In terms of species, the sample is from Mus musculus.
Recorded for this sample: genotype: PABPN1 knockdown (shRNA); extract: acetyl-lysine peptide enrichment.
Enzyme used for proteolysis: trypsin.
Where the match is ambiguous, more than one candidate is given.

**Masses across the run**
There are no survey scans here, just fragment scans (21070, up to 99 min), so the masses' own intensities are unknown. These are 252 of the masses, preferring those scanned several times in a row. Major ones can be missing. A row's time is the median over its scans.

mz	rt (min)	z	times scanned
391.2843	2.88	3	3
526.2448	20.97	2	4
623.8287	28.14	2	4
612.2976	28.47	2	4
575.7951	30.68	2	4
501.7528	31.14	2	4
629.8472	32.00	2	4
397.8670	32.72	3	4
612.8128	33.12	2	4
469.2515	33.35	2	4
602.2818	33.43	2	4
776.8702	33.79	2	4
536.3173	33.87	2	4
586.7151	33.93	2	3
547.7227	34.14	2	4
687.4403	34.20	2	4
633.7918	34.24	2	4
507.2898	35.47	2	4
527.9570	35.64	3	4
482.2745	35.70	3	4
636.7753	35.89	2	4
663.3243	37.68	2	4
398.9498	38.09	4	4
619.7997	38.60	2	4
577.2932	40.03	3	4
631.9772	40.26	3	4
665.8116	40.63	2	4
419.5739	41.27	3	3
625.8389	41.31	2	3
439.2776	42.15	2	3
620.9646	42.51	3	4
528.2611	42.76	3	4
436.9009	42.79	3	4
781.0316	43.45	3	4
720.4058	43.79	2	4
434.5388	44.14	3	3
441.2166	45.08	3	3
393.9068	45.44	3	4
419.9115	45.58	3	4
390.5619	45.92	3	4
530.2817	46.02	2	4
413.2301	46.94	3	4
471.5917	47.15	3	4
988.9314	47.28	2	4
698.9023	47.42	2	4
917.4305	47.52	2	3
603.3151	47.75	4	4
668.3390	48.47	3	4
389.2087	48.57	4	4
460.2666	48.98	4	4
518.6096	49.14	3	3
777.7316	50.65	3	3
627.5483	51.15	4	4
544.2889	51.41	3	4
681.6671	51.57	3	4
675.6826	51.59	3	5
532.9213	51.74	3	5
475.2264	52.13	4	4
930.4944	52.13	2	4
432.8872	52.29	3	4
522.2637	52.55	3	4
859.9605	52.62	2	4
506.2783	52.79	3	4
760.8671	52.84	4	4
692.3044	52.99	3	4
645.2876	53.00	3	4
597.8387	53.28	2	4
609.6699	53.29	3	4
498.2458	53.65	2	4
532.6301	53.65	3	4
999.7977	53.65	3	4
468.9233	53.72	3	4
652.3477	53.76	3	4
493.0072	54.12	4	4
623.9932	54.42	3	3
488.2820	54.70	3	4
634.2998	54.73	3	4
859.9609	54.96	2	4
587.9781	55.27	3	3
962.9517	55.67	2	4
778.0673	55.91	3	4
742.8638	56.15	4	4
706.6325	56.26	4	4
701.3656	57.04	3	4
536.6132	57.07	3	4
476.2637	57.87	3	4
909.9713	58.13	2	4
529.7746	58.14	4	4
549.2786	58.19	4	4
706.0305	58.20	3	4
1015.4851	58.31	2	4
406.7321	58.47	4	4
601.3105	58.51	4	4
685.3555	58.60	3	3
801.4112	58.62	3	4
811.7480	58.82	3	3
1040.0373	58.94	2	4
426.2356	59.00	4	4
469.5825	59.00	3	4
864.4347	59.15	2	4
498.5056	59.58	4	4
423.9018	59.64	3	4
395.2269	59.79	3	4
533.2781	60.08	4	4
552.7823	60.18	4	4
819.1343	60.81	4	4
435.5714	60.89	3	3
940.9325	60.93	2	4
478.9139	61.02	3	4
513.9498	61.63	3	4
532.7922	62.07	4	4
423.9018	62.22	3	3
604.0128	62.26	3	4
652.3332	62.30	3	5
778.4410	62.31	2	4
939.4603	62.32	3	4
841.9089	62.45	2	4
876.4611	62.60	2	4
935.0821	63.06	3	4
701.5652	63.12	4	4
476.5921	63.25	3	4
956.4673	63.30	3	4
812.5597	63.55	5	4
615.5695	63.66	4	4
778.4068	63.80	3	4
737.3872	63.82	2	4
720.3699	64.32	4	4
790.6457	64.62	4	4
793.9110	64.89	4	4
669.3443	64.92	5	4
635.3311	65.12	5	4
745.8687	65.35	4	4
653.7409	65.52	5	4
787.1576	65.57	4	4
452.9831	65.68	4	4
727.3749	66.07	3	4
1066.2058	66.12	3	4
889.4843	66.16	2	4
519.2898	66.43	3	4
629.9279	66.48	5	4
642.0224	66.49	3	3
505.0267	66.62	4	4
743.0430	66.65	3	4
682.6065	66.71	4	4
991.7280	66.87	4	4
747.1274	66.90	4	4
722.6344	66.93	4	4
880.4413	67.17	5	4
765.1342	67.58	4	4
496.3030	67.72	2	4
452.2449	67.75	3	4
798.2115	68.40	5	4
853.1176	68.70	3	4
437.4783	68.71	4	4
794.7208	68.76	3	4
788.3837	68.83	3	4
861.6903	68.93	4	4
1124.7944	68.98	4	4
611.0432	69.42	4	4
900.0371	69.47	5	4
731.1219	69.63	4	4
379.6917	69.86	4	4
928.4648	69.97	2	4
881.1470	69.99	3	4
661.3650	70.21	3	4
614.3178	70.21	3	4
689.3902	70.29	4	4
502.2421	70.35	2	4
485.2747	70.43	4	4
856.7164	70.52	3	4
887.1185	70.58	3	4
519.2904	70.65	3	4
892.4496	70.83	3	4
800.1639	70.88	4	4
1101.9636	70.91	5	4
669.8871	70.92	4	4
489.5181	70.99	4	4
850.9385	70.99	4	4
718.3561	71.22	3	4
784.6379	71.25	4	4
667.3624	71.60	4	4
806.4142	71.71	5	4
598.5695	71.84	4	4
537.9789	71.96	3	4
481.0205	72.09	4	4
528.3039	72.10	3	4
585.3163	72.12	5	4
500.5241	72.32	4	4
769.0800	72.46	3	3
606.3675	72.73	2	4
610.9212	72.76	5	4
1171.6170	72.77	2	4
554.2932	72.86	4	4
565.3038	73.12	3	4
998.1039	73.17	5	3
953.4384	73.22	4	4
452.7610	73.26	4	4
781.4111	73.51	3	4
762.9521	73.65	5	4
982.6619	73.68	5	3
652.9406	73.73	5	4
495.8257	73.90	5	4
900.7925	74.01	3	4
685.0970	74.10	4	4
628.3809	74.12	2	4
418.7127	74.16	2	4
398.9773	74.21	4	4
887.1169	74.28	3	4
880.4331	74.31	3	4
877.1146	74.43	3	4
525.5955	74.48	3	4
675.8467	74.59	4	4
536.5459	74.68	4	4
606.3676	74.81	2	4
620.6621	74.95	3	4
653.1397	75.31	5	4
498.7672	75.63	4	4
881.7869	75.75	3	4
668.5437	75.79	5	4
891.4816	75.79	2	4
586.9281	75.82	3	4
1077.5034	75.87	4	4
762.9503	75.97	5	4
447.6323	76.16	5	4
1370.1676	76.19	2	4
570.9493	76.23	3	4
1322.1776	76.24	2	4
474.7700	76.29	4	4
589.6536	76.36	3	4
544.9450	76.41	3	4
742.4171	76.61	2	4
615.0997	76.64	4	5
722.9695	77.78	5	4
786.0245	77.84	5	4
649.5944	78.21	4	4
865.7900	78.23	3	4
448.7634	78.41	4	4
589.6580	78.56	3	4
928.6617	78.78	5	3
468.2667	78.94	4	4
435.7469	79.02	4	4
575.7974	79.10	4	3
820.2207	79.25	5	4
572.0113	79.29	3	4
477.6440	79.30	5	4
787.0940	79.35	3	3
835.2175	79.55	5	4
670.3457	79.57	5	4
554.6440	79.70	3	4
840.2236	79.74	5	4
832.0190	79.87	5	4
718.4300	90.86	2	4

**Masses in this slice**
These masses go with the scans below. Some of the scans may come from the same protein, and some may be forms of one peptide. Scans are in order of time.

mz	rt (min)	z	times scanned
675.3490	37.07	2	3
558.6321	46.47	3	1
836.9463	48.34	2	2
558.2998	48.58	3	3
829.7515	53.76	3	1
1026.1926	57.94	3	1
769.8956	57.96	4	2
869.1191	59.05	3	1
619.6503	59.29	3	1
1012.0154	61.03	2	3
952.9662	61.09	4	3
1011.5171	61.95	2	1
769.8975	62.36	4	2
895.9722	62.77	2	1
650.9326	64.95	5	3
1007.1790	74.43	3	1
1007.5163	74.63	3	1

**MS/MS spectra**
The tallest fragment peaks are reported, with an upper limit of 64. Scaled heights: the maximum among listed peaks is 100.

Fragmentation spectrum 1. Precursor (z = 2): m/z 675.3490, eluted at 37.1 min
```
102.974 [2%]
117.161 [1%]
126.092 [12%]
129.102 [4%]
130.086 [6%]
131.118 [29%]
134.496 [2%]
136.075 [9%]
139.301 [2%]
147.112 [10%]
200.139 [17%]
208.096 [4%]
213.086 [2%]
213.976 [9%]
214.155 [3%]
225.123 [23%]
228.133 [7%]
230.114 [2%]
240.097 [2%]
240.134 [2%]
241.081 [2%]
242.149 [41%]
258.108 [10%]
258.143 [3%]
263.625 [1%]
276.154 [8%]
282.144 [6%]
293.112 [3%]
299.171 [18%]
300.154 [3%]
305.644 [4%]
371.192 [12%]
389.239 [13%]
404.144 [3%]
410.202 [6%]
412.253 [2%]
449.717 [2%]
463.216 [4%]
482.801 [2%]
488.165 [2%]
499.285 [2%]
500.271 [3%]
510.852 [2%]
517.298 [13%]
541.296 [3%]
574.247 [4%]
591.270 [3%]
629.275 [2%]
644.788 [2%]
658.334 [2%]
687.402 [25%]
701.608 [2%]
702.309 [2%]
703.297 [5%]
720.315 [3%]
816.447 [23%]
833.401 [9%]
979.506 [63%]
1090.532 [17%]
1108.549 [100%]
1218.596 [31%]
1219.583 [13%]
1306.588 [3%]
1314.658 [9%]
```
Possible peptides: {"IQEYEK(+42.01)QLEK": "99%"}
Protein: ATP synthase peripheral stalk subunit d, mitochondrial (Atp5pd, Q9DCX2)
Matched peaks: immonium K(ac)-NH3 (126.09); y1-H2O (129.10); y1-NH3 (130.09); immonium Y (136.08); y1 (147.11); a2 (214.16); b2-NH3 (225.12); internal-QE-CO (230.11); internal-QE-H2O (240.10); b2 (242.15); internal-QE (258.11); y2-H2O (258.14); y2 (276.15); internal-EK(+42.01)-H2O (282.14); internal-EY (293.11); internal-K(+42.01)Q (299.17); internal-EK(+42.01) (300.15); b3 (371.19); y3 (389.24); internal-K(+42.01)QL (412.25); internal-YEK(+42.01) (463.22); y4-H2O (499.29); y4-NH3 (500.27); y4 (517.30); internal-EK(+42.01)QL (541.30); y5 (687.40); y6 (816.45); b6 (833.40); y7 (979.51); y8-H2O (1090.53); y8 (1108.55); y9-H2O (1218.60); y9-NH3 (1219.58)

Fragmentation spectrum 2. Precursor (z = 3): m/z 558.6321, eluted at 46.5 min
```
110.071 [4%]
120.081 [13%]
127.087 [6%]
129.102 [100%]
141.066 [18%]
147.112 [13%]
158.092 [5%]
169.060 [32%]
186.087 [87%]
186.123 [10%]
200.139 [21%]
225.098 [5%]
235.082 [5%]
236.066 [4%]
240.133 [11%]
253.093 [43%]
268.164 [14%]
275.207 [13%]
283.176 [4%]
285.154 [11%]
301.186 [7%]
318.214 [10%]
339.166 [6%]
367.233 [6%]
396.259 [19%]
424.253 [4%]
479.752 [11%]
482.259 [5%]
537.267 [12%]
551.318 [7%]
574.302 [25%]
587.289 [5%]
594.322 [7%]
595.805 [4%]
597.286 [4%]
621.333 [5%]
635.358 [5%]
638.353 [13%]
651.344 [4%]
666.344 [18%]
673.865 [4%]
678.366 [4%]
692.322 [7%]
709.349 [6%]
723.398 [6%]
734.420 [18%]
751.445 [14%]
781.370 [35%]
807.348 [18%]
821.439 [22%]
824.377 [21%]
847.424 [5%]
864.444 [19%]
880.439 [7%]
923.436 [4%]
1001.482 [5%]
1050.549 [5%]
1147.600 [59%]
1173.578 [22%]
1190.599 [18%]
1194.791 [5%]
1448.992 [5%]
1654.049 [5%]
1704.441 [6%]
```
Possible peptides: {"ANVAK(+42.01)PGLVDDFEKK as its M+1 isotope": "99%"}
Protein: ATP synthase peripheral stalk subunit d, mitochondrial (Atp5pd, Q9DCX2)
Matched peaks: immonium F (120.08); y1-H2O (129.10); y1 (147.11); a2 (158.09); b2-NH3 (169.06); b2 (186.09); internal-PGL (268.16); y2 (275.21); b3 (285.15); b4-NH3 (339.17); internal-PGLV (367.23); internal-PGLVD (482.26); y4 (551.32); y10 2+ (574.30); internal-PGLVDD (597.29); y5 (666.34); y6 (781.37); y7 (880.44); y9 (1050.55); y10 (1147.60)

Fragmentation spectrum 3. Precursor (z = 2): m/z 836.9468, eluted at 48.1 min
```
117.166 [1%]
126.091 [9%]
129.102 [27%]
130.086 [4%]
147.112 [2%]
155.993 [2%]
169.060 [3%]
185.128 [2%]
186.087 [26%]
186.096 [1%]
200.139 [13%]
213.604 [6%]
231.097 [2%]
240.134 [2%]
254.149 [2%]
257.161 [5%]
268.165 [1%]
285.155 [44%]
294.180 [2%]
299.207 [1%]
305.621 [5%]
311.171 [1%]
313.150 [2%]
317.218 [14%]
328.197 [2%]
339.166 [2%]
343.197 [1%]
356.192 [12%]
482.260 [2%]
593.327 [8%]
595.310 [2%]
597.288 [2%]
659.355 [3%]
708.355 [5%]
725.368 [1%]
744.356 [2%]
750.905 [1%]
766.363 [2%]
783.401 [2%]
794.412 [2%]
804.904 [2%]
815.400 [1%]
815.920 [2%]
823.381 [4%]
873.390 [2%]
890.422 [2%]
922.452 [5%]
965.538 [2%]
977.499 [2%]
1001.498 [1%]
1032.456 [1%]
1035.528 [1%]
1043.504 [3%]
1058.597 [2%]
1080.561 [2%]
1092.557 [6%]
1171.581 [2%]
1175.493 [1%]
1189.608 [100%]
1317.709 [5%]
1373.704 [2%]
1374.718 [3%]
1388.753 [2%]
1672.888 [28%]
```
Possible peptides: {"ANVAKPGLVDDFEK(+42.01)K": "99%"}
Protein: ATP synthase peripheral stalk subunit d, mitochondrial (Atp5pd, Q9DCX2)
Matched peaks: immonium K(ac)-NH3 (126.09); y1-H2O (129.10); y1-NH3 (130.09); y1 (147.11); b2-NH3 (169.06); b2 (186.09); internal-AK (200.14); a3 (257.16); internal-PGL (268.17); b3 (285.16); y2-H2O (299.21); b7-NH3 2+ (311.17); y2 (317.22); a4 (328.20); b4-NH3 (339.17); b4 (356.19); internal-PGLVD (482.26); y4 (593.33); y10 2+ (595.31); internal-PGLVDD (597.29); y11 2+ (659.36); y5 (708.36); y6 (823.38); y7 (922.45); b10 (965.54); y8 (1035.53); b11 (1080.56); y9 (1092.56); y10 (1189.61); y11 (1317.71); precursor (1672.89)

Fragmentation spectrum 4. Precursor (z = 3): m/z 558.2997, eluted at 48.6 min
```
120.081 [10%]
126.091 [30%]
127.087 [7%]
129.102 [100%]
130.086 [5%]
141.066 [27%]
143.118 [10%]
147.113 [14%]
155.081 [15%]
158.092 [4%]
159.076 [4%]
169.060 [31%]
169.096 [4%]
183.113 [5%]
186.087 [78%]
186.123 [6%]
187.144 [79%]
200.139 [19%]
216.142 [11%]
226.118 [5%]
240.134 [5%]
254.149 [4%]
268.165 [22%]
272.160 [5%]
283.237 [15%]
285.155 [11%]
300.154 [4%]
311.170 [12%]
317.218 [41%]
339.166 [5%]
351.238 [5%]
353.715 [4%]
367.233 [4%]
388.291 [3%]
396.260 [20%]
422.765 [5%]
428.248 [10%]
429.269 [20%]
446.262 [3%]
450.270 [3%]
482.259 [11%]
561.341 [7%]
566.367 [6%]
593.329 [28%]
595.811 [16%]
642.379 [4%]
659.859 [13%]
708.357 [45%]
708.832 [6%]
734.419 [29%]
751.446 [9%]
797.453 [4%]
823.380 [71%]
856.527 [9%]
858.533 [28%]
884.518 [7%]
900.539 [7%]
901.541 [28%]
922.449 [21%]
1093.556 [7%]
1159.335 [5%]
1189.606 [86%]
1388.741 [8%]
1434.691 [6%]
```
Same neutral mass as scan 3, in a different charge state and at about the same time. The peaks in common include that scan's b3, y1, y2, y4, y5, y6, y7 and y10.
Possible peptides: {"ANVAKPGLVDDFEK(+42.01)K": "99%"}
Protein: ATP synthase peripheral stalk subunit d, mitochondrial (Atp5pd, Q9DCX2)
Matched peaks: immonium F (120.08); immonium K(ac)-NH3 (126.09); internal-PG-CO (127.09); y1-H2O (129.10); y1-NH3 (130.09); immonium K(ac) (143.12); y1 (147.11); internal-PG (155.08); a2 (158.09); b2-NH3 (169.06); b2 (186.09); internal-AK (200.14); internal-PGL (268.17); internal-EK(+42.01)-CO (272.16); b3 (285.16); internal-EK(+42.01) (300.15); b7-NH3 2+ (311.17); y2 (317.22); b4-NH3 (339.17); internal-PGLV (367.23); internal-VAKP (396.26); y3-H2O (428.25); y3 (446.26); internal-PGLVD (482.26); y4 (593.33); y5 (708.36); b8-NH3 (734.42); b8 (751.45); y6 (823.38); y7 (922.45); y10 (1189.61); y12 (1388.74)

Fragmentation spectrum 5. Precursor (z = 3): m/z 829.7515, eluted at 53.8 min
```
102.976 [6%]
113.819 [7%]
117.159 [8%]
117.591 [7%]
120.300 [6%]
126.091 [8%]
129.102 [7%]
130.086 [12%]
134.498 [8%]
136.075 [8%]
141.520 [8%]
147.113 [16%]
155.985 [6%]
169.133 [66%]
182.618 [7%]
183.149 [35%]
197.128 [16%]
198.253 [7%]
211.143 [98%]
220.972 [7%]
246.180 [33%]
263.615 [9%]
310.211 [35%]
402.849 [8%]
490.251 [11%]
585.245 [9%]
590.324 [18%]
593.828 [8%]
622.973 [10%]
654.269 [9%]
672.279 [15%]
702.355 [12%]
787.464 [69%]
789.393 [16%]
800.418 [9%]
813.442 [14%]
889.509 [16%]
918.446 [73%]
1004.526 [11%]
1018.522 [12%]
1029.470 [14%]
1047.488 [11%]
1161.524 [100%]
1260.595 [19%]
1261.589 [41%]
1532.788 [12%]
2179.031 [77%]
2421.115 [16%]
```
Possible peptides: {"IPVPEDKYTALVDQEEK(+42.01)EDVK": "90%"}
Protein: ATP synthase peripheral stalk subunit d, mitochondrial (Atp5pd, Q9DCX2)
Matched peaks: immonium K(ac)-NH3 (126.09); y1-H2O (129.10); y1-NH3 (130.09); immonium Y (136.08); y1 (147.11); internal-PV-CO (169.13); a2 (183.15); internal-PV (197.13); b2 (211.14); y2 (246.18); b3 (310.21); y4 (490.25); y6 (789.39); y7 (918.45); y8-NH3 (1029.47); y9 (1161.52); y10 (1260.60)

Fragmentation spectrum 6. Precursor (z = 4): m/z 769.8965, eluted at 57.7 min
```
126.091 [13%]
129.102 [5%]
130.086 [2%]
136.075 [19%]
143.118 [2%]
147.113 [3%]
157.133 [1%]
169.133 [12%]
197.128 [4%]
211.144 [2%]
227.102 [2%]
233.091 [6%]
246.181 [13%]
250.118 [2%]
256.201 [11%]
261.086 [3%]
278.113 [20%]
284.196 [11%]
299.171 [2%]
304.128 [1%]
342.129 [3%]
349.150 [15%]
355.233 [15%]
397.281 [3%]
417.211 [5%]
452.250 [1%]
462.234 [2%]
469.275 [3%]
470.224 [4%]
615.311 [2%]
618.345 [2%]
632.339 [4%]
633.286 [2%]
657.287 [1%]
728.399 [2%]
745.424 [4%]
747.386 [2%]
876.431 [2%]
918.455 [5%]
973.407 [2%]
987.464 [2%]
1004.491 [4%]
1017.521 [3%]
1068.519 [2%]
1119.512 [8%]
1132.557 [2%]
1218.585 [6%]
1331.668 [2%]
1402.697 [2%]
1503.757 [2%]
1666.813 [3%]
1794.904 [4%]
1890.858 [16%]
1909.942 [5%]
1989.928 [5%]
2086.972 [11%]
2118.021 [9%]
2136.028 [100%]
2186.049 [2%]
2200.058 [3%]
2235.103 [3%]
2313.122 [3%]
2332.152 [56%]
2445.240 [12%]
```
Possible peptides: {"YNALK(+42.01)IPVPEDKYTALVDQEEKEDVK": "99%"}
Protein: ATP synthase peripheral stalk subunit d, mitochondrial (Atp5pd, Q9DCX2)
Matched peaks: immonium K(ac)-NH3 (126.09); y1-H2O (129.10); y1-NH3 (130.09); immonium Y (136.08); immonium K(ac) (143.12); y1 (147.11); internal-PV-CO (169.13); internal-PV (197.13); internal-IP (211.14); internal-PE (227.10); y2 (246.18); a2 (250.12); internal-LK(+42.01)-CO (256.20); b2-NH3 (261.09); b2 (278.11); internal-LK(+42.01) (284.20); internal-NAL (299.17); internal-PED (342.13); b3 (349.15); internal-ALK(+42.01) (355.23); internal-LK(+42.01)I (397.28); b4 (462.23); internal-NALK(+42.01) (469.28); internal-PEDK (470.22); b5-NH3 (615.31); y5 (618.35); b5 (632.34); internal-PEDKY (633.29); b6-NH3 (728.40); b6 (745.42); y6 (747.39); y7 (876.43); y8-NH3 (987.46); y8 (1004.49); y18 2+ (1068.52); y9 (1119.51); y10 (1218.59); y11 (1331.67); y12 (1402.70); y13 (1503.76); y14 (1666.81); y15 (1794.90); y16 (1909.94); y18-H2O (2118.02); y18 (2136.03); y19 (2235.10); y20 (2332.15); y21 (2445.24)

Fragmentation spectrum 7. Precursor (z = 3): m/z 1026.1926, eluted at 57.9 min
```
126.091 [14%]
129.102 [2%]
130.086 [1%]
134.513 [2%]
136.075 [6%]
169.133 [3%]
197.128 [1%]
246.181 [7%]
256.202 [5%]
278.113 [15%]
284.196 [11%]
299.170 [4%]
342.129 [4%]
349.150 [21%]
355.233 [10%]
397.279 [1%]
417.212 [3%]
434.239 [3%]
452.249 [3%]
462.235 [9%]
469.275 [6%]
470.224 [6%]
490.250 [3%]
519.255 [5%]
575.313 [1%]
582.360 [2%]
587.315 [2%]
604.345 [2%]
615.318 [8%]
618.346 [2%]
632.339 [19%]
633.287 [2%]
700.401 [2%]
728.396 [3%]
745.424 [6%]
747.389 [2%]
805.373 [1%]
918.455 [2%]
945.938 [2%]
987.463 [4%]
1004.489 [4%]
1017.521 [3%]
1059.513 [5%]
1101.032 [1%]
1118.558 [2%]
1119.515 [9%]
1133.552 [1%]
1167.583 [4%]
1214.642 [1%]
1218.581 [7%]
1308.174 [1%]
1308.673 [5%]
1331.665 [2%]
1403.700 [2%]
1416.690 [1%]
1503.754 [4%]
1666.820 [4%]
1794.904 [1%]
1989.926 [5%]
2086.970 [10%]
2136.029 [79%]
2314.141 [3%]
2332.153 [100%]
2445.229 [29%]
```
The same neutral mass as scan 6, in a different charge state and at about the same time. Shared peaks include scan 6's y10, y11, y13, y14, y15, y18, y20 and y21.
Possible peptides: {"YNALK(+42.01)IPVPEDKYTALVDQEEKEDVK": "99%"}
Protein: ATP synthase peripheral stalk subunit d, mitochondrial (Atp5pd, Q9DCX2)
Matched peaks: immonium K(ac)-NH3 (126.09); y1-H2O (129.10); y1-NH3 (130.09); immonium Y (136.08); internal-PV-CO (169.13); internal-PV (197.13); y2 (246.18); internal-LK(+42.01)-CO (256.20); b2 (278.11); internal-LK(+42.01) (284.20); internal-NAL (299.17); internal-PED (342.13); b3 (349.15); internal-ALK(+42.01) (355.23); internal-LK(+42.01)I (397.28); a4 (434.24); b4 (462.24); internal-NALK(+42.01) (469.28); internal-PEDK (470.22); y4 (490.25); b10-H2O 2+ (575.31); a5 (604.35); b5-NH3 (615.32); y5 (618.35); b5 (632.34); internal-PEDKY (633.29); b6-NH3 (728.40); b6 (745.42); y6 (747.39); y8-NH3 (987.46); y8 (1004.49); y18-H2O 2+ (1059.51); y9 (1119.52); y10 (1218.58); y22 2+ (1308.17); y11 (1331.67); y13 (1503.75); y14 (1666.82); y15 (1794.90); y18 (2136.03); y20-H2O (2314.14); y20 (2332.15); y21 (2445.23)

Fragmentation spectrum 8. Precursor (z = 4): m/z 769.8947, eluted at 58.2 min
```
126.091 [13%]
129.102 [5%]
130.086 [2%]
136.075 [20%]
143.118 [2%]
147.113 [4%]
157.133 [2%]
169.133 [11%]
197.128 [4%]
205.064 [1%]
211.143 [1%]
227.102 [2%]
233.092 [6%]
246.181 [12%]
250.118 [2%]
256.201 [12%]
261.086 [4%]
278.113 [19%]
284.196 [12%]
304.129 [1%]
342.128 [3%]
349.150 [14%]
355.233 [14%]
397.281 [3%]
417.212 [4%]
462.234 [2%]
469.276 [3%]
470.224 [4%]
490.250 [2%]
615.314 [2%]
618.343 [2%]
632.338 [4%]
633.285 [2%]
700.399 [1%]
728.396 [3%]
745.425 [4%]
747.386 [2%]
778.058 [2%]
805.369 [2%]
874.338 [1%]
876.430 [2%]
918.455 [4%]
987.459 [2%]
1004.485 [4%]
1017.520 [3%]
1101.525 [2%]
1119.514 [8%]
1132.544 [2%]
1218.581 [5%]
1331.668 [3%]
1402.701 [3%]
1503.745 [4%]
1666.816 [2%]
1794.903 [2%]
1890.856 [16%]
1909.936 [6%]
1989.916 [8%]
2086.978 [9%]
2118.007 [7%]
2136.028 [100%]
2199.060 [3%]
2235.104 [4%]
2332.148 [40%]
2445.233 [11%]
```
The same neutral mass as scan 7, in a different charge state and at about the same time. Recurring here: that scan's y10, y11, y13, y14, y15, y18, y20 and y21.
Possible peptides: {"YNALK(+42.01)IPVPEDKYTALVDQEEKEDVK": "99%"}
Protein: ATP synthase peripheral stalk subunit d, mitochondrial (Atp5pd, Q9DCX2)
Matched peaks: immonium K(ac)-NH3 (126.09); y1-H2O (129.10); y1-NH3 (130.09); immonium Y (136.08); immonium K(ac) (143.12); y1 (147.11); internal-PV-CO (169.13); internal-PV (197.13); internal-IP (211.14); internal-PE (227.10); y2 (246.18); a2 (250.12); internal-LK(+42.01)-CO (256.20); b2-NH3 (261.09); b2 (278.11); internal-LK(+42.01) (284.20); internal-PED (342.13); b3 (349.15); internal-ALK(+42.01) (355.23); internal-LK(+42.01)I (397.28); b4 (462.23); internal-NALK(+42.01) (469.28); internal-PEDK (470.22); y4 (490.25); b5-NH3 (615.31); y5 (618.34); b5 (632.34); internal-PEDKY (633.29); b6-NH3 (728.40); b6 (745.43); y6 (747.39); y20 3+ (778.06); y7 (876.43); y8-NH3 (987.46); y8 (1004.49); y9 (1119.51); y10 (1218.58); y11 (1331.67); y12 (1402.70); y13 (1503.75); y14 (1666.82); y15 (1794.90); y16 (1909.94); y18-H2O (2118.01); y18 (2136.03); y19 (2235.10); y20 (2332.15); y21 (2445.23)

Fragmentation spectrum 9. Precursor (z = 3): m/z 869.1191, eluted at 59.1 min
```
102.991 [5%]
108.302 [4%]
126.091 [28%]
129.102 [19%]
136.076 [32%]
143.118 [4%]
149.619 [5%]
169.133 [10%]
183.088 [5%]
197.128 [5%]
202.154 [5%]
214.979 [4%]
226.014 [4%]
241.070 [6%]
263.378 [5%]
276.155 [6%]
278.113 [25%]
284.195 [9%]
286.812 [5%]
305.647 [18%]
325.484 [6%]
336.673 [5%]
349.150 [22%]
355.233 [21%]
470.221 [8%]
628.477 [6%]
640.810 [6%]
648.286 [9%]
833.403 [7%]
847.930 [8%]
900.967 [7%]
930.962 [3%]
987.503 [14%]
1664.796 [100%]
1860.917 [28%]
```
Compared with scan 8, the neutral mass is about 471.21 Da lighter. The peaks in common include scan 8's b2 and b3. Shifted by that mass: that scan's y9 to 648.29 (y5 here), y18 to 1664.80 (y14 here), y20 to 1860.92 (y16 here).
Possible peptides: {"YNALK(+42.01)IPVPEDKYTALVDQEEK": "90%"}
Protein: ATP synthase peripheral stalk subunit d, mitochondrial (Atp5pd, Q9DCX2)
Matched peaks: immonium K(ac)-NH3 (126.09); y1-H2O (129.10); immonium Y (136.08); immonium K(ac) (143.12); internal-PV-CO (169.13); internal-PV (197.13); y2 (276.16); b2 (278.11); internal-LK(+42.01) (284.20); b3 (349.15); internal-ALK(+42.01) (355.23); internal-PEDK (470.22); y5 (648.29); y16 2+ (930.96); y17 2+ (987.50); y14 (1664.80); y16 (1860.92)

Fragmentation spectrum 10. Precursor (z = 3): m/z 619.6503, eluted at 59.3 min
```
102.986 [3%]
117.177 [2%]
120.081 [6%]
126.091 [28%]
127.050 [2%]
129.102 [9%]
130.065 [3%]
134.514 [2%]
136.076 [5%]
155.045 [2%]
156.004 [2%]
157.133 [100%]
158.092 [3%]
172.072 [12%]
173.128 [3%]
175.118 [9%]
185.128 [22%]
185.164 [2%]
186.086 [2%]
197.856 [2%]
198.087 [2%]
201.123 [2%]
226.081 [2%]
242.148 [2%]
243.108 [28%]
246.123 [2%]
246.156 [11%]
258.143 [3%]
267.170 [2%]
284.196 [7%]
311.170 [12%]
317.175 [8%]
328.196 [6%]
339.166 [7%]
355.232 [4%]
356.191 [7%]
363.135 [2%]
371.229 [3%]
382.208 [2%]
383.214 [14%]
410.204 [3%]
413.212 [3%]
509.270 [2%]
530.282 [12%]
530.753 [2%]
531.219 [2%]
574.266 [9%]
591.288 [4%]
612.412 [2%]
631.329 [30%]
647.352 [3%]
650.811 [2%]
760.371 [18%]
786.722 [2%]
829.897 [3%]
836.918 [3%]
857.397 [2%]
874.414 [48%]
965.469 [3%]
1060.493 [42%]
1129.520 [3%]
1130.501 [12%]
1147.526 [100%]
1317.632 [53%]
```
Possible peptides: {"AIGNALK(+42.01)SWNETFHAR": "99%"}
Protein: ATP synthase peripheral stalk subunit d, mitochondrial (Atp5pd, Q9DCX2)
Matched peaks: immonium F (120.08); immonium K(ac)-NH3 (126.09); a2 (157.13); y1-NH3 (158.09); internal-GN (172.07); y1 (175.12); b2 (185.13); internal-NA (186.09); b3 (242.15); internal-GNA (243.11); y2 (246.16); internal-K(+42.01)S (258.14); internal-LK(+42.01) (284.20); a4 (328.20); b4-NH3 (339.17); internal-ALK(+42.01) (355.23); b4 (356.19); internal-LK(+42.01)S (371.23); y3 (383.21); b5-NH3 (410.20); y4 (530.28); y8 2+ (530.75); internal-WNET (531.22); y9 2+ (574.27); y5 (631.33); y10-NH3 2+ (650.81); y6 (760.37); y14 2+ (836.92); y7 (874.41); y8 (1060.49); y9-H2O (1129.52); y9-NH3 (1130.50); y9 (1147.53); y10 (1317.63)

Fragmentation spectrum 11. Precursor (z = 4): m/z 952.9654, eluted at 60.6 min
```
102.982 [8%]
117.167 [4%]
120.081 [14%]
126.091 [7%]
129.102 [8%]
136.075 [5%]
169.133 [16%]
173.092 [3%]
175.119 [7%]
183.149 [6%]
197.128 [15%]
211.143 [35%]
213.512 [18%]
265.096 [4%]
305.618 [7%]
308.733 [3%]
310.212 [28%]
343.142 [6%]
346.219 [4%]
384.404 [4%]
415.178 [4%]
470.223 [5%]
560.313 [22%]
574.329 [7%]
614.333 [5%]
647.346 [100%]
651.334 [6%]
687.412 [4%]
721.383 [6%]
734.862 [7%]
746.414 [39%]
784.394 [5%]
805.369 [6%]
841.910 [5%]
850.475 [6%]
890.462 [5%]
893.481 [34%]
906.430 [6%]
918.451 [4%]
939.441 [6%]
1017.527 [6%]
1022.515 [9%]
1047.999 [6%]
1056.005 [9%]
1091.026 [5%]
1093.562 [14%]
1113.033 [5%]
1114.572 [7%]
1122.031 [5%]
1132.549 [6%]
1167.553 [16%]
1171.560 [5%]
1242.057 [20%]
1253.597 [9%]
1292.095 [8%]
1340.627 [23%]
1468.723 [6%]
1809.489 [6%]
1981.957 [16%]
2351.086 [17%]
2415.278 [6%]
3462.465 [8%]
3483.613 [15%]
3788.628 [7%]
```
Compared with scan 5, this peptide measures about 1321.60 Da heavier. Shared peaks include that scan's b2 and b3. Moved by the same mass: scan 5's y1 to 1468.72 (y13 here).
Possible peptides: {"IPVPEDKYTALVDQEEK(+42.01)EDVKSC(+57.02)AEFVSGSQLR": "99%"}
Protein: ATP synthase peripheral stalk subunit d, mitochondrial (Atp5pd, Q9DCX2)
Matched peaks: immonium F (120.08); immonium K(ac)-NH3 (126.09); immonium Y (136.08); internal-PV-CO (169.13); internal-TA (173.09); y1 (175.12); a2 (183.15); internal-PV (197.13); b2 (211.14); b3 (310.21); internal-K(+42.01)ED (415.18); internal-PEDK (470.22); y5 (560.31); b11 2+ (614.33); y6 (647.35); b6 (651.33); b13 2+ (721.38); y13 2+ (734.86); y7 (746.41); y14 2+ (784.39); y15 2+ (841.91); y8 (893.48); y16 2+ (906.43); y9 (1022.52); y18 2+ (1056.01); y10 (1093.56); b19-NH3 2+ (1113.03); b10 (1114.57); y11 (1253.60); y12 (1340.63); y13 (1468.72); y17 (1981.96); y20-NH3 (2351.09)

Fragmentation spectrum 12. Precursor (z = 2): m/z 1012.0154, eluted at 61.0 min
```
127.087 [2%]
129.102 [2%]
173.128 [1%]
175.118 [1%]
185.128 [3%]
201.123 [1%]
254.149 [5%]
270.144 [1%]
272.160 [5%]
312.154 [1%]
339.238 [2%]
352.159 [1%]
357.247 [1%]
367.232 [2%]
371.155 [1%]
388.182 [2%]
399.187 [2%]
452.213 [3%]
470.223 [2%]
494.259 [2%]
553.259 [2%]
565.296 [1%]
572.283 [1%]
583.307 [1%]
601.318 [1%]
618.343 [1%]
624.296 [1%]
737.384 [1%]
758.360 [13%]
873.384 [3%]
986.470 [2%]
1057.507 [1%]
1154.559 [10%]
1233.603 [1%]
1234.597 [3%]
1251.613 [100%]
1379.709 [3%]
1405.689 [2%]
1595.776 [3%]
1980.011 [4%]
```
Possible peptides: {"LASLSEK(+43.01)PPAIDWAYYR": "90%"}
Protein: ATP synthase peripheral stalk subunit d, mitochondrial (Atp5pd, Q9DCX2)
Matched peaks: internal-SL-CO (173.13); y1 (175.12); b2 (185.13); internal-SL (201.12); b3-H2O (254.15); b3 (272.16); b4-H2O (367.23); internal-SEK(+43.01) (388.18); internal-PPAID (494.26); y4 (572.28); b6-H2O (583.31); b6 (601.32); y5 (758.36); y6 (873.38); y7 (986.47); y8 (1057.51); y9 (1154.56); y10-H2O (1233.60); y10-NH3 (1234.60); y10 (1251.61); y11-NH3 (1405.69)

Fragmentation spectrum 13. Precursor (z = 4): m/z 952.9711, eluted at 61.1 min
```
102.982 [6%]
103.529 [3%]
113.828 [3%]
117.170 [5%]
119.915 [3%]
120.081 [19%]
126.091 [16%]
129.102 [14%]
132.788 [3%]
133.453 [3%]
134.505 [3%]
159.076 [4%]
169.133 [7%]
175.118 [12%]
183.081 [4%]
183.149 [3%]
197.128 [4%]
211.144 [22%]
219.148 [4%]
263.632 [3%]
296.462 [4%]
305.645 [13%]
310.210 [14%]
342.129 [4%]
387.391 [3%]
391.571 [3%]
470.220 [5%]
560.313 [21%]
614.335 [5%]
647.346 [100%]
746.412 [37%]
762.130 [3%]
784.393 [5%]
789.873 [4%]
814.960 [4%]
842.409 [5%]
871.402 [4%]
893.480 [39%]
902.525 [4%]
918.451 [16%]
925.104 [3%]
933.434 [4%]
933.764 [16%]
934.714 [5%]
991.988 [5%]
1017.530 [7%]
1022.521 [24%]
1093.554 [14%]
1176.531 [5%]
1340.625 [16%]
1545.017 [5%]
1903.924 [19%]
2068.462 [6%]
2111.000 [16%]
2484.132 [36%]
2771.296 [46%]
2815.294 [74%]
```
Same precursor as scan 11 and at about the same time. The peaks in common include that scan's y5, y6, y7, y8, y9, y10, y12 and y14 2+.
Possible peptides: {"IPVPEDKYTALVDQEEK(+42.01)EDVKSC(+57.02)AEFVSGSQLR": "55%", "IPVPEDK(+42.01)YTALVDQEEKEDVKSC(+57.02)AEFVSGSQLR": "30%"}
Same sequence; the site is what is uncertain.
Protein: ATP synthase peripheral stalk subunit d, mitochondrial (Atp5pd, Q9DCX2)
Matched peaks (top candidate): immonium F (120.08); immonium K(ac)-NH3 (126.09); internal-PV-CO (169.13); y1 (175.12); a2 (183.15); internal-PV (197.13); b2 (211.14); b3 (310.21); internal-PED (342.13); internal-PEDK (470.22); y5 (560.31); b11 2+ (614.34); y6 (647.35); y7 (746.41); y14 2+ (784.39); y8 (893.48); y9 (1022.52); y10 (1093.55); y12 (1340.63); y18 (2111.00)

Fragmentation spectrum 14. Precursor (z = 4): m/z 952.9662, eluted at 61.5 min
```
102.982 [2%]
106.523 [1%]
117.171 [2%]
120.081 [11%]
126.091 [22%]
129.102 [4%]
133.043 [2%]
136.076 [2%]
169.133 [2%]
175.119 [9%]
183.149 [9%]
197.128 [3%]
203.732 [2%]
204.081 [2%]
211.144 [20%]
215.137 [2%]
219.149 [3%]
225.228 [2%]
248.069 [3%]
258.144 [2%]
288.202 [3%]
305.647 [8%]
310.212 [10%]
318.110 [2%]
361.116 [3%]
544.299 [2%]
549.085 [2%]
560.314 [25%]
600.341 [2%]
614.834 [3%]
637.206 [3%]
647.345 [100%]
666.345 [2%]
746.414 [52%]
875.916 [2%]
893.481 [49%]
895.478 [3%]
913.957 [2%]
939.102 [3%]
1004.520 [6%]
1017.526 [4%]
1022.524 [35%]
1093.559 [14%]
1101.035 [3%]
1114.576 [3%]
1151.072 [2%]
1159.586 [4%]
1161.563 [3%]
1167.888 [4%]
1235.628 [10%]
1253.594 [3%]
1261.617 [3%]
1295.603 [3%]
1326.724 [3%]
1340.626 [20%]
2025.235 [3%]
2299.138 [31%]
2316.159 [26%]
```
The same precursor as scan 11. A modification may sit on another residue here, which would move the fragments between the two sites. Recurring here: scan 11's y5, y6, y7, y8, y9, y10, y11 and y12.
Possible peptides: {"IPVPEDKYTALVDQEEKEDVK(+42.01)SC(+57.02)AEFVSGSQLR": "60%", "IPVPEDKYTALVDQEEK(+42.01)EDVKSC(+57.02)AEFVSGSQLR": "25%"}
Same sequence; the site is what is uncertain.
Protein: ATP synthase peripheral stalk subunit d, mitochondrial (Atp5pd, Q9DCX2)
Matched peaks (top candidate): immonium F (120.08); immonium K(ac)-NH3 (126.09); immonium C(cam) (133.04); immonium Y (136.08); internal-PV-CO (169.13); y1 (175.12); a2 (183.15); internal-PV (197.13); b2 (211.14); internal-SC(+57.02) (248.07); internal-EK (258.14); y2 (288.20); b3 (310.21); internal-C(+57.02)AE (361.12); y5 (560.31); y6 (647.35); internal-PVPEDK (666.35); y7 (746.41); y8 (893.48); y9-H2O (1004.52); y9 (1022.52); y10 (1093.56); b10 (1114.58); y11 (1253.59); b12 (1326.72); y12 (1340.63); b20 (2299.14)

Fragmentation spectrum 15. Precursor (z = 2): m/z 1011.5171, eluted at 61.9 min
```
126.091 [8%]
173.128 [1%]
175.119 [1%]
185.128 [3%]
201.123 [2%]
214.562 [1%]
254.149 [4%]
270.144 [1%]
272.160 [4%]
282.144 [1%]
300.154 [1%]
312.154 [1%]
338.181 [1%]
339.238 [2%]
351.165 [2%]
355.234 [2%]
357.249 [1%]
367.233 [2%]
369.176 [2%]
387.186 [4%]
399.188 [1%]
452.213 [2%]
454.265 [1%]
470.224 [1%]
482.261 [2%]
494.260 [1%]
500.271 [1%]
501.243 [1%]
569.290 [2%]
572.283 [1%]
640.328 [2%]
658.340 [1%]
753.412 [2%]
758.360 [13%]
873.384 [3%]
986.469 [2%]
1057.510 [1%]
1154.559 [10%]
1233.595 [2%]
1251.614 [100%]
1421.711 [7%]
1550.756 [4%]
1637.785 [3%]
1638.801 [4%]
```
Compared with scan 12, the neutral mass is about 1.00 Da lighter. Recurring here: scan 12's y1, y4, y5, y6, y7, y8, y9 and y10.
Possible peptides: {"LASLSEK(+42.01)PPAIDWAYYR": "99%"}
Protein: ATP synthase peripheral stalk subunit d, mitochondrial (Atp5pd, Q9DCX2)
Matched peaks: immonium K(ac)-NH3 (126.09); internal-SL-CO (173.13); y1 (175.12); b2 (185.13); internal-SL (201.12); b3-H2O (254.15); b3 (272.16); internal-EK(+42.01)-H2O (282.14); internal-EK(+42.01) (300.15); y2 (338.18); b4-H2O (367.23); internal-SEK(+42.01)-H2O (369.18); internal-SEK(+42.01) (387.19); b5-H2O (454.27); internal-EK(+42.01)PP (494.26); internal-LSEK(+42.01) (500.27); y3 (501.24); y4 (572.28); b7-H2O (753.41); y5 (758.36); y6 (873.38); y7 (986.47); y8 (1057.51); y9 (1154.56); y10-H2O (1233.60); y10 (1251.61); y11 (1421.71); y12 (1550.76); y13 (1637.79); y13 13C (1638.80)

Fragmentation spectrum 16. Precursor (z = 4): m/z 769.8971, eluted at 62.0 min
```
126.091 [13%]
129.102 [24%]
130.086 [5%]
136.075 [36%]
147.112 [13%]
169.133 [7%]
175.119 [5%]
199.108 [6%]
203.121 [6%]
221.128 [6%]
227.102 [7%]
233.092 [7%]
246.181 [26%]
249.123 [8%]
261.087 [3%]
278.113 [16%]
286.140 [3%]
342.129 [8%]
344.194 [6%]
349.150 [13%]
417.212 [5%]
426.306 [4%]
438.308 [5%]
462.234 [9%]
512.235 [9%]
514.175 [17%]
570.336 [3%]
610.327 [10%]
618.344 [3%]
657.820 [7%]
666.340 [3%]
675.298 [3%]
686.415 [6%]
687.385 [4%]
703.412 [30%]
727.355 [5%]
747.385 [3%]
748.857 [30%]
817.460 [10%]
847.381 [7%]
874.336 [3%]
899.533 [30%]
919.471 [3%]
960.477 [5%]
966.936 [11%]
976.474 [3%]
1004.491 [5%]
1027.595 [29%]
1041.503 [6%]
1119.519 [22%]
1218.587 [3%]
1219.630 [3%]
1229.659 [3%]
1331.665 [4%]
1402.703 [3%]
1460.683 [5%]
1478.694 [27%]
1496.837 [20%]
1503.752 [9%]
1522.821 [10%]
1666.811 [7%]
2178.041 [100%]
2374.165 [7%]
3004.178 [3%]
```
Same precursor as scan 6, but 4 min later. A modification may sit on another residue here, which would move the fragments between the two sites. Shared peaks include that scan's y6, y8, y9, y10, y11, y12, y13 and y14.
Possible peptides: {"YNALKIPVPEDK(+42.01)YTALVDQEEKEDVK": "99%"}
Protein: ATP synthase peripheral stalk subunit d, mitochondrial (Atp5pd, Q9DCX2)
Matched peaks: immonium K(ac)-NH3 (126.09); y1-H2O (129.10); y1-NH3 (130.09); immonium Y (136.08); y1 (147.11); internal-PE-CO (199.11); internal-PE (227.10); y2 (246.18); b2-NH3 (261.09); b2 (278.11); internal-DK(+42.01) (286.14); internal-PED (342.13); b3 (349.15); internal-ALKI (426.31); internal-KIPV (438.31); b4 (462.23); internal-PEDK(+42.01) (512.24); y5 (618.34); y11-NH3 2+ (657.82); y11 2+ (666.34); internal-PEDK(+42.01)Y (675.30); b6 (703.41); y6 (747.39); b8 (899.53); y16 2+ (976.47); y8 (1004.49); y9 (1119.52); y10 (1218.59); y11 (1331.67); y12 (1402.70); y13 (1503.75); y14 (1666.81); y18 (2178.04); y20 (2374.17)

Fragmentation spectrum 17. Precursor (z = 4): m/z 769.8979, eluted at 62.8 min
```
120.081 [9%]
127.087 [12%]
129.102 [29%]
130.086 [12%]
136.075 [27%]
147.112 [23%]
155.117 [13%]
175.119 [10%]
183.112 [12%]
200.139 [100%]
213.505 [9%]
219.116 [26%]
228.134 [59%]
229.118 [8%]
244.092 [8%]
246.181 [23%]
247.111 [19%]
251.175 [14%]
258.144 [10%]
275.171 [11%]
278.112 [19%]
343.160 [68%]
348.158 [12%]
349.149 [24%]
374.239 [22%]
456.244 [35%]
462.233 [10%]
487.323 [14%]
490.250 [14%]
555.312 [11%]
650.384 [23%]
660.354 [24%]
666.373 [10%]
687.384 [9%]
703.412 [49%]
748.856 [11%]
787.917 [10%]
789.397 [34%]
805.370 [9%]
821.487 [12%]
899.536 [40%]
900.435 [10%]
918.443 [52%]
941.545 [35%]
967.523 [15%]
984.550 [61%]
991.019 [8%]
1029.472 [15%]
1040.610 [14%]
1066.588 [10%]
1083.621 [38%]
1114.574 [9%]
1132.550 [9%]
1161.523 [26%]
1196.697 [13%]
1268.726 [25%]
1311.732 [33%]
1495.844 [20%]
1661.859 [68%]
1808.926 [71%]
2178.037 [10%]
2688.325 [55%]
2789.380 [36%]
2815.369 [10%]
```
The same precursor as scan 16. A modification may sit on another residue here, which would move the fragments between the two sites. Recurring here: that scan's b2, b3, b4, b6, b8, y1, y2 and y18.
Possible peptides: {"YNALKIPVPEDKYTALVDQEEK(+42.01)EDVK": "90%"}
Protein: ATP synthase peripheral stalk subunit d, mitochondrial (Atp5pd, Q9DCX2)
Matched peaks: y1-H2O (129.10); y1-NH3 (130.09); immonium Y (136.08); y1 (147.11); y2 (246.18); b2 (278.11); internal-VDQ (343.16); b3 (349.15); internal-LVDQ (456.24); b4 (462.23); y4 (490.25); y5 (660.35); b6 (703.41); y6 (789.40); b8 (899.54); y7-H2O (900.44); y7 (918.44); y8-NH3 (1029.47); y9 (1161.52); y18 (2178.04)

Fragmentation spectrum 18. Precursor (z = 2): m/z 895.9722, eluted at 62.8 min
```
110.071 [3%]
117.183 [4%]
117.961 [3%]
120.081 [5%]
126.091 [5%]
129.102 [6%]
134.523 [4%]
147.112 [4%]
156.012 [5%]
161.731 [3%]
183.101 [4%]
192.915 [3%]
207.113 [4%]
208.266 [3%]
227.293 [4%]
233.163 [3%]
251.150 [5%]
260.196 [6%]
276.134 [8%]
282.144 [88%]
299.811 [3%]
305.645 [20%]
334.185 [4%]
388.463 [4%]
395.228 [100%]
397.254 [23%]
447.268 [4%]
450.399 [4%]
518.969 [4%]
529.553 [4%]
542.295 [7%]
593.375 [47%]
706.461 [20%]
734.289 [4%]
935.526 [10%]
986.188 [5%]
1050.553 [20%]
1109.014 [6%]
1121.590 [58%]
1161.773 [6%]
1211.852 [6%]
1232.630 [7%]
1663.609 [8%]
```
Possible peptides: {"(-17.03)-QK(+42.01)LFQADNDLPVHLK": "99%"}
Protein: Cytochrome c oxidase subunit 7A1, mitochondrial (Cox7a1, P56392)
Matched peaks: immonium H (110.07); immonium F (120.08); immonium K(ac)-NH3 (126.09); y1-H2O (129.10); y1 (147.11); internal-HL (251.15); y2 (260.20); internal-FQ (276.13); b2 (282.14); internal-PVH (334.19); b3 (395.23); y3 (397.25); internal-LPVH (447.27); b4 (542.30); y5 (593.38); y6 (706.46); y8 (935.53); y9 (1050.55); y10 (1121.59); y11-NH3 (1232.63)

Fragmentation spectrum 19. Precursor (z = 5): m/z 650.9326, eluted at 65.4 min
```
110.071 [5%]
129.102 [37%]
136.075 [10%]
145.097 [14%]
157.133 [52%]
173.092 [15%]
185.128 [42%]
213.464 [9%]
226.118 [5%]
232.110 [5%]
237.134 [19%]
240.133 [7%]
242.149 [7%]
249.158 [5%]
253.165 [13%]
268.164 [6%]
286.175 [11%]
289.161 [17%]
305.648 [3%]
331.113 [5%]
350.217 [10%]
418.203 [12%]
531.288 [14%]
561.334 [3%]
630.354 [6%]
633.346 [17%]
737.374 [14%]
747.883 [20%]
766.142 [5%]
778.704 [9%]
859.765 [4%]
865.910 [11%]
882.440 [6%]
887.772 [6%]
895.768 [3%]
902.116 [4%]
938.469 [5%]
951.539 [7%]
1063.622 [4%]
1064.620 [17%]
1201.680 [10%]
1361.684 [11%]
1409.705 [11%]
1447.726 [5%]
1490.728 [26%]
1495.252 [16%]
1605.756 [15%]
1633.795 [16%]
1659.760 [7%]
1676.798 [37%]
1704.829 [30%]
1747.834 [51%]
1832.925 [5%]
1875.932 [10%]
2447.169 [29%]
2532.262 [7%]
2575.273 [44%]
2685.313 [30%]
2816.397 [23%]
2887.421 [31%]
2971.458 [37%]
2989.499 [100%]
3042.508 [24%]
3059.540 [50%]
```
Possible peptides: no reliable match

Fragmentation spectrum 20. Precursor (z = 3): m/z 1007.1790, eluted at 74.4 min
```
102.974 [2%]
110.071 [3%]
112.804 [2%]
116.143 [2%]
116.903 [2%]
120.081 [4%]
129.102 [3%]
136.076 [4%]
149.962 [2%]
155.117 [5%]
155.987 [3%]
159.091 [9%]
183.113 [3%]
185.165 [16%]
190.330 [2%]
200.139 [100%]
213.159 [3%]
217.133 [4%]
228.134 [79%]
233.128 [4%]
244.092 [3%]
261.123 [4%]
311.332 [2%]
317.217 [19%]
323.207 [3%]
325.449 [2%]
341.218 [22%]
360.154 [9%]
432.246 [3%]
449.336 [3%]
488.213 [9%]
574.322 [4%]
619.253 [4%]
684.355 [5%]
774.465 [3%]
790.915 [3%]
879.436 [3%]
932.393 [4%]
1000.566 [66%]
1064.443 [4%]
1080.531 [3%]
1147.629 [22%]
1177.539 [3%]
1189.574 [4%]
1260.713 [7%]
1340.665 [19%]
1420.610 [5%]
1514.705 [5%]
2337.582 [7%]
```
Possible peptides: {"NIIPFDQMTIDDLNEIFPETKLDK(+42.01)K": "90%"}
Protein: ATP synthase peripheral stalk subunit d, mitochondrial (Atp5pd, Q9DCX2)
Matched peaks: immonium F (120.08); y1-H2O (129.10); a2 (200.14); b2 (228.13); internal-DQ (244.09); y2 (317.22); b3-H2O (323.21); b3 (341.22); internal-PFD (360.15); y3 (432.25); internal-PFDQ (488.21); y9 2+ (574.32); internal-PFDQM (619.25); internal-PETKLD (684.36); y6 (774.47); y8 (1000.57); y9 (1147.63); y10 (1260.71)

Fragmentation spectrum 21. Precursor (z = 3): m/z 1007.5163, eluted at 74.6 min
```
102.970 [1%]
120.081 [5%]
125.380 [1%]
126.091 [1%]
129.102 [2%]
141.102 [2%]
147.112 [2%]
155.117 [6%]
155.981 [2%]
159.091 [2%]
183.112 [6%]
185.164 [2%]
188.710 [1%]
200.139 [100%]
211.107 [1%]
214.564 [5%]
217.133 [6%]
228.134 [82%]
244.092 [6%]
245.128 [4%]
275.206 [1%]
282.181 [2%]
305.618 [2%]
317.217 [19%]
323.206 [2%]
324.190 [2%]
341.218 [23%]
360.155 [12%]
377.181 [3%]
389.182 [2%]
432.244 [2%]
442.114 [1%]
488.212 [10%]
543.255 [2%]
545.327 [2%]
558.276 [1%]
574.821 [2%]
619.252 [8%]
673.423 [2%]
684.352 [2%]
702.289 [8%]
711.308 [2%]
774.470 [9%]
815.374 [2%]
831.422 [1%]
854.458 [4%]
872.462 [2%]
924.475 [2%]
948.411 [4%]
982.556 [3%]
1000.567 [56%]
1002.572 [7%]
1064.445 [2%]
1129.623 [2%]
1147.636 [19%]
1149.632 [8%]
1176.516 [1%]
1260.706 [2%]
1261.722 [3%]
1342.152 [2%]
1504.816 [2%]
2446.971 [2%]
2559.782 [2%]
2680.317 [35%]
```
Possible peptides: {"NIIPFDQMTIDDLNEIFPETKLDK(+42.01)K as its M+1 isotope": "60%", "NIIPFDQMTIDDLN(+0.98)EIFPETKLDK(+42.01)K": "30%"}
The 1 Da shift has two readings: isotope or deamidation.
Protein: ATP synthase peripheral stalk subunit d, mitochondrial (Atp5pd, Q9DCX2)
Matched peaks (top candidate): immonium F (120.08); immonium K(ac)-NH3 (126.09); y1-H2O (129.10); y1 (147.11); a2 (200.14); b2-NH3 (211.11); internal-PF-CO (217.13); b2 (228.13); internal-DQ (244.09); internal-PF (245.13); y2 (317.22); b3-H2O (323.21); b3-NH3 (324.19); b3 (341.22); internal-PFD (360.16); y3 (432.24); internal-PFDQ (488.21); y4 (545.33); internal-PFDQM (619.25); y5 (673.42); internal-PETKLD (684.35); y6 (774.47); y8-H2O (982.56); y8 (1000.57); y9-H2O (1129.62); y9 (1147.64); y10 (1260.71)

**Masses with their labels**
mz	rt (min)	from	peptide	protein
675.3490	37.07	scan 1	IQEYEK(+42.01)QLEK	Atp5pd
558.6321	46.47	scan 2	ANVAK(+42.01)PGLVDDFEKK as its M+1 isotope	Atp5pd
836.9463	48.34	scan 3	ANVAKPGLVDDFEK(+42.01)K	Atp5pd
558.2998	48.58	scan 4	ANVAKPGLVDDFEK(+42.01)K	Atp5pd
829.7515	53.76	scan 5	IPVPEDKYTALVDQEEK(+42.01)EDVK	Atp5pd
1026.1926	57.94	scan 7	YNALK(+42.01)IPVPEDKYTALVDQEEKEDVK	Atp5pd
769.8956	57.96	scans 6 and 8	YNALK(+42.01)IPVPEDKYTALVDQEEKEDVK	Atp5pd
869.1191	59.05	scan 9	YNALK(+42.01)IPVPEDKYTALVDQEEK	Atp5pd
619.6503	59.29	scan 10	AIGNALK(+42.01)SWNETFHAR	Atp5pd
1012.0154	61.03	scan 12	LASLSEK(+43.01)PPAIDWAYYR	Atp5pd
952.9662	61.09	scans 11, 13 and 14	IPVPEDKYTALVDQEEK(+42.01)EDVKSC(+57.02)AEFVSGSQLR	Atp5pd
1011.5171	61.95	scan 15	LASLSEK(+42.01)PPAIDWAYYR	Atp5pd
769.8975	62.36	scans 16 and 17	YNALKIPVPEDK(+42.01)YTALVDQEEKEDVK	Atp5pd
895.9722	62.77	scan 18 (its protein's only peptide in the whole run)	(-17.03)-QK(+42.01)LFQADNDLPVHLK	Cox7a1 (rests on one peptide)
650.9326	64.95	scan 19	unknown	-
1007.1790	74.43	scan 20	NIIPFDQMTIDDLNEIFPETKLDK(+42.01)K	Atp5pd
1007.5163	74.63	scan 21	NIIPFDQMTIDDLNEIFPETKLDK(+42.01)K as its M+1 isotope (uncertain)	Atp5pd

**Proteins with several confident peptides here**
- Scans 1, 2, 3, 4, 5, 6, 7, 8, 9, 10, 11, 12, 13, 14, 15, 16, 17, 20 and 21: 9 peptides of ATP synthase peripheral stalk subunit d, mitochondrial (Atp5pd, Q9DCX2). These scans cover residues 26-121 and 124-148 of its 161 residues.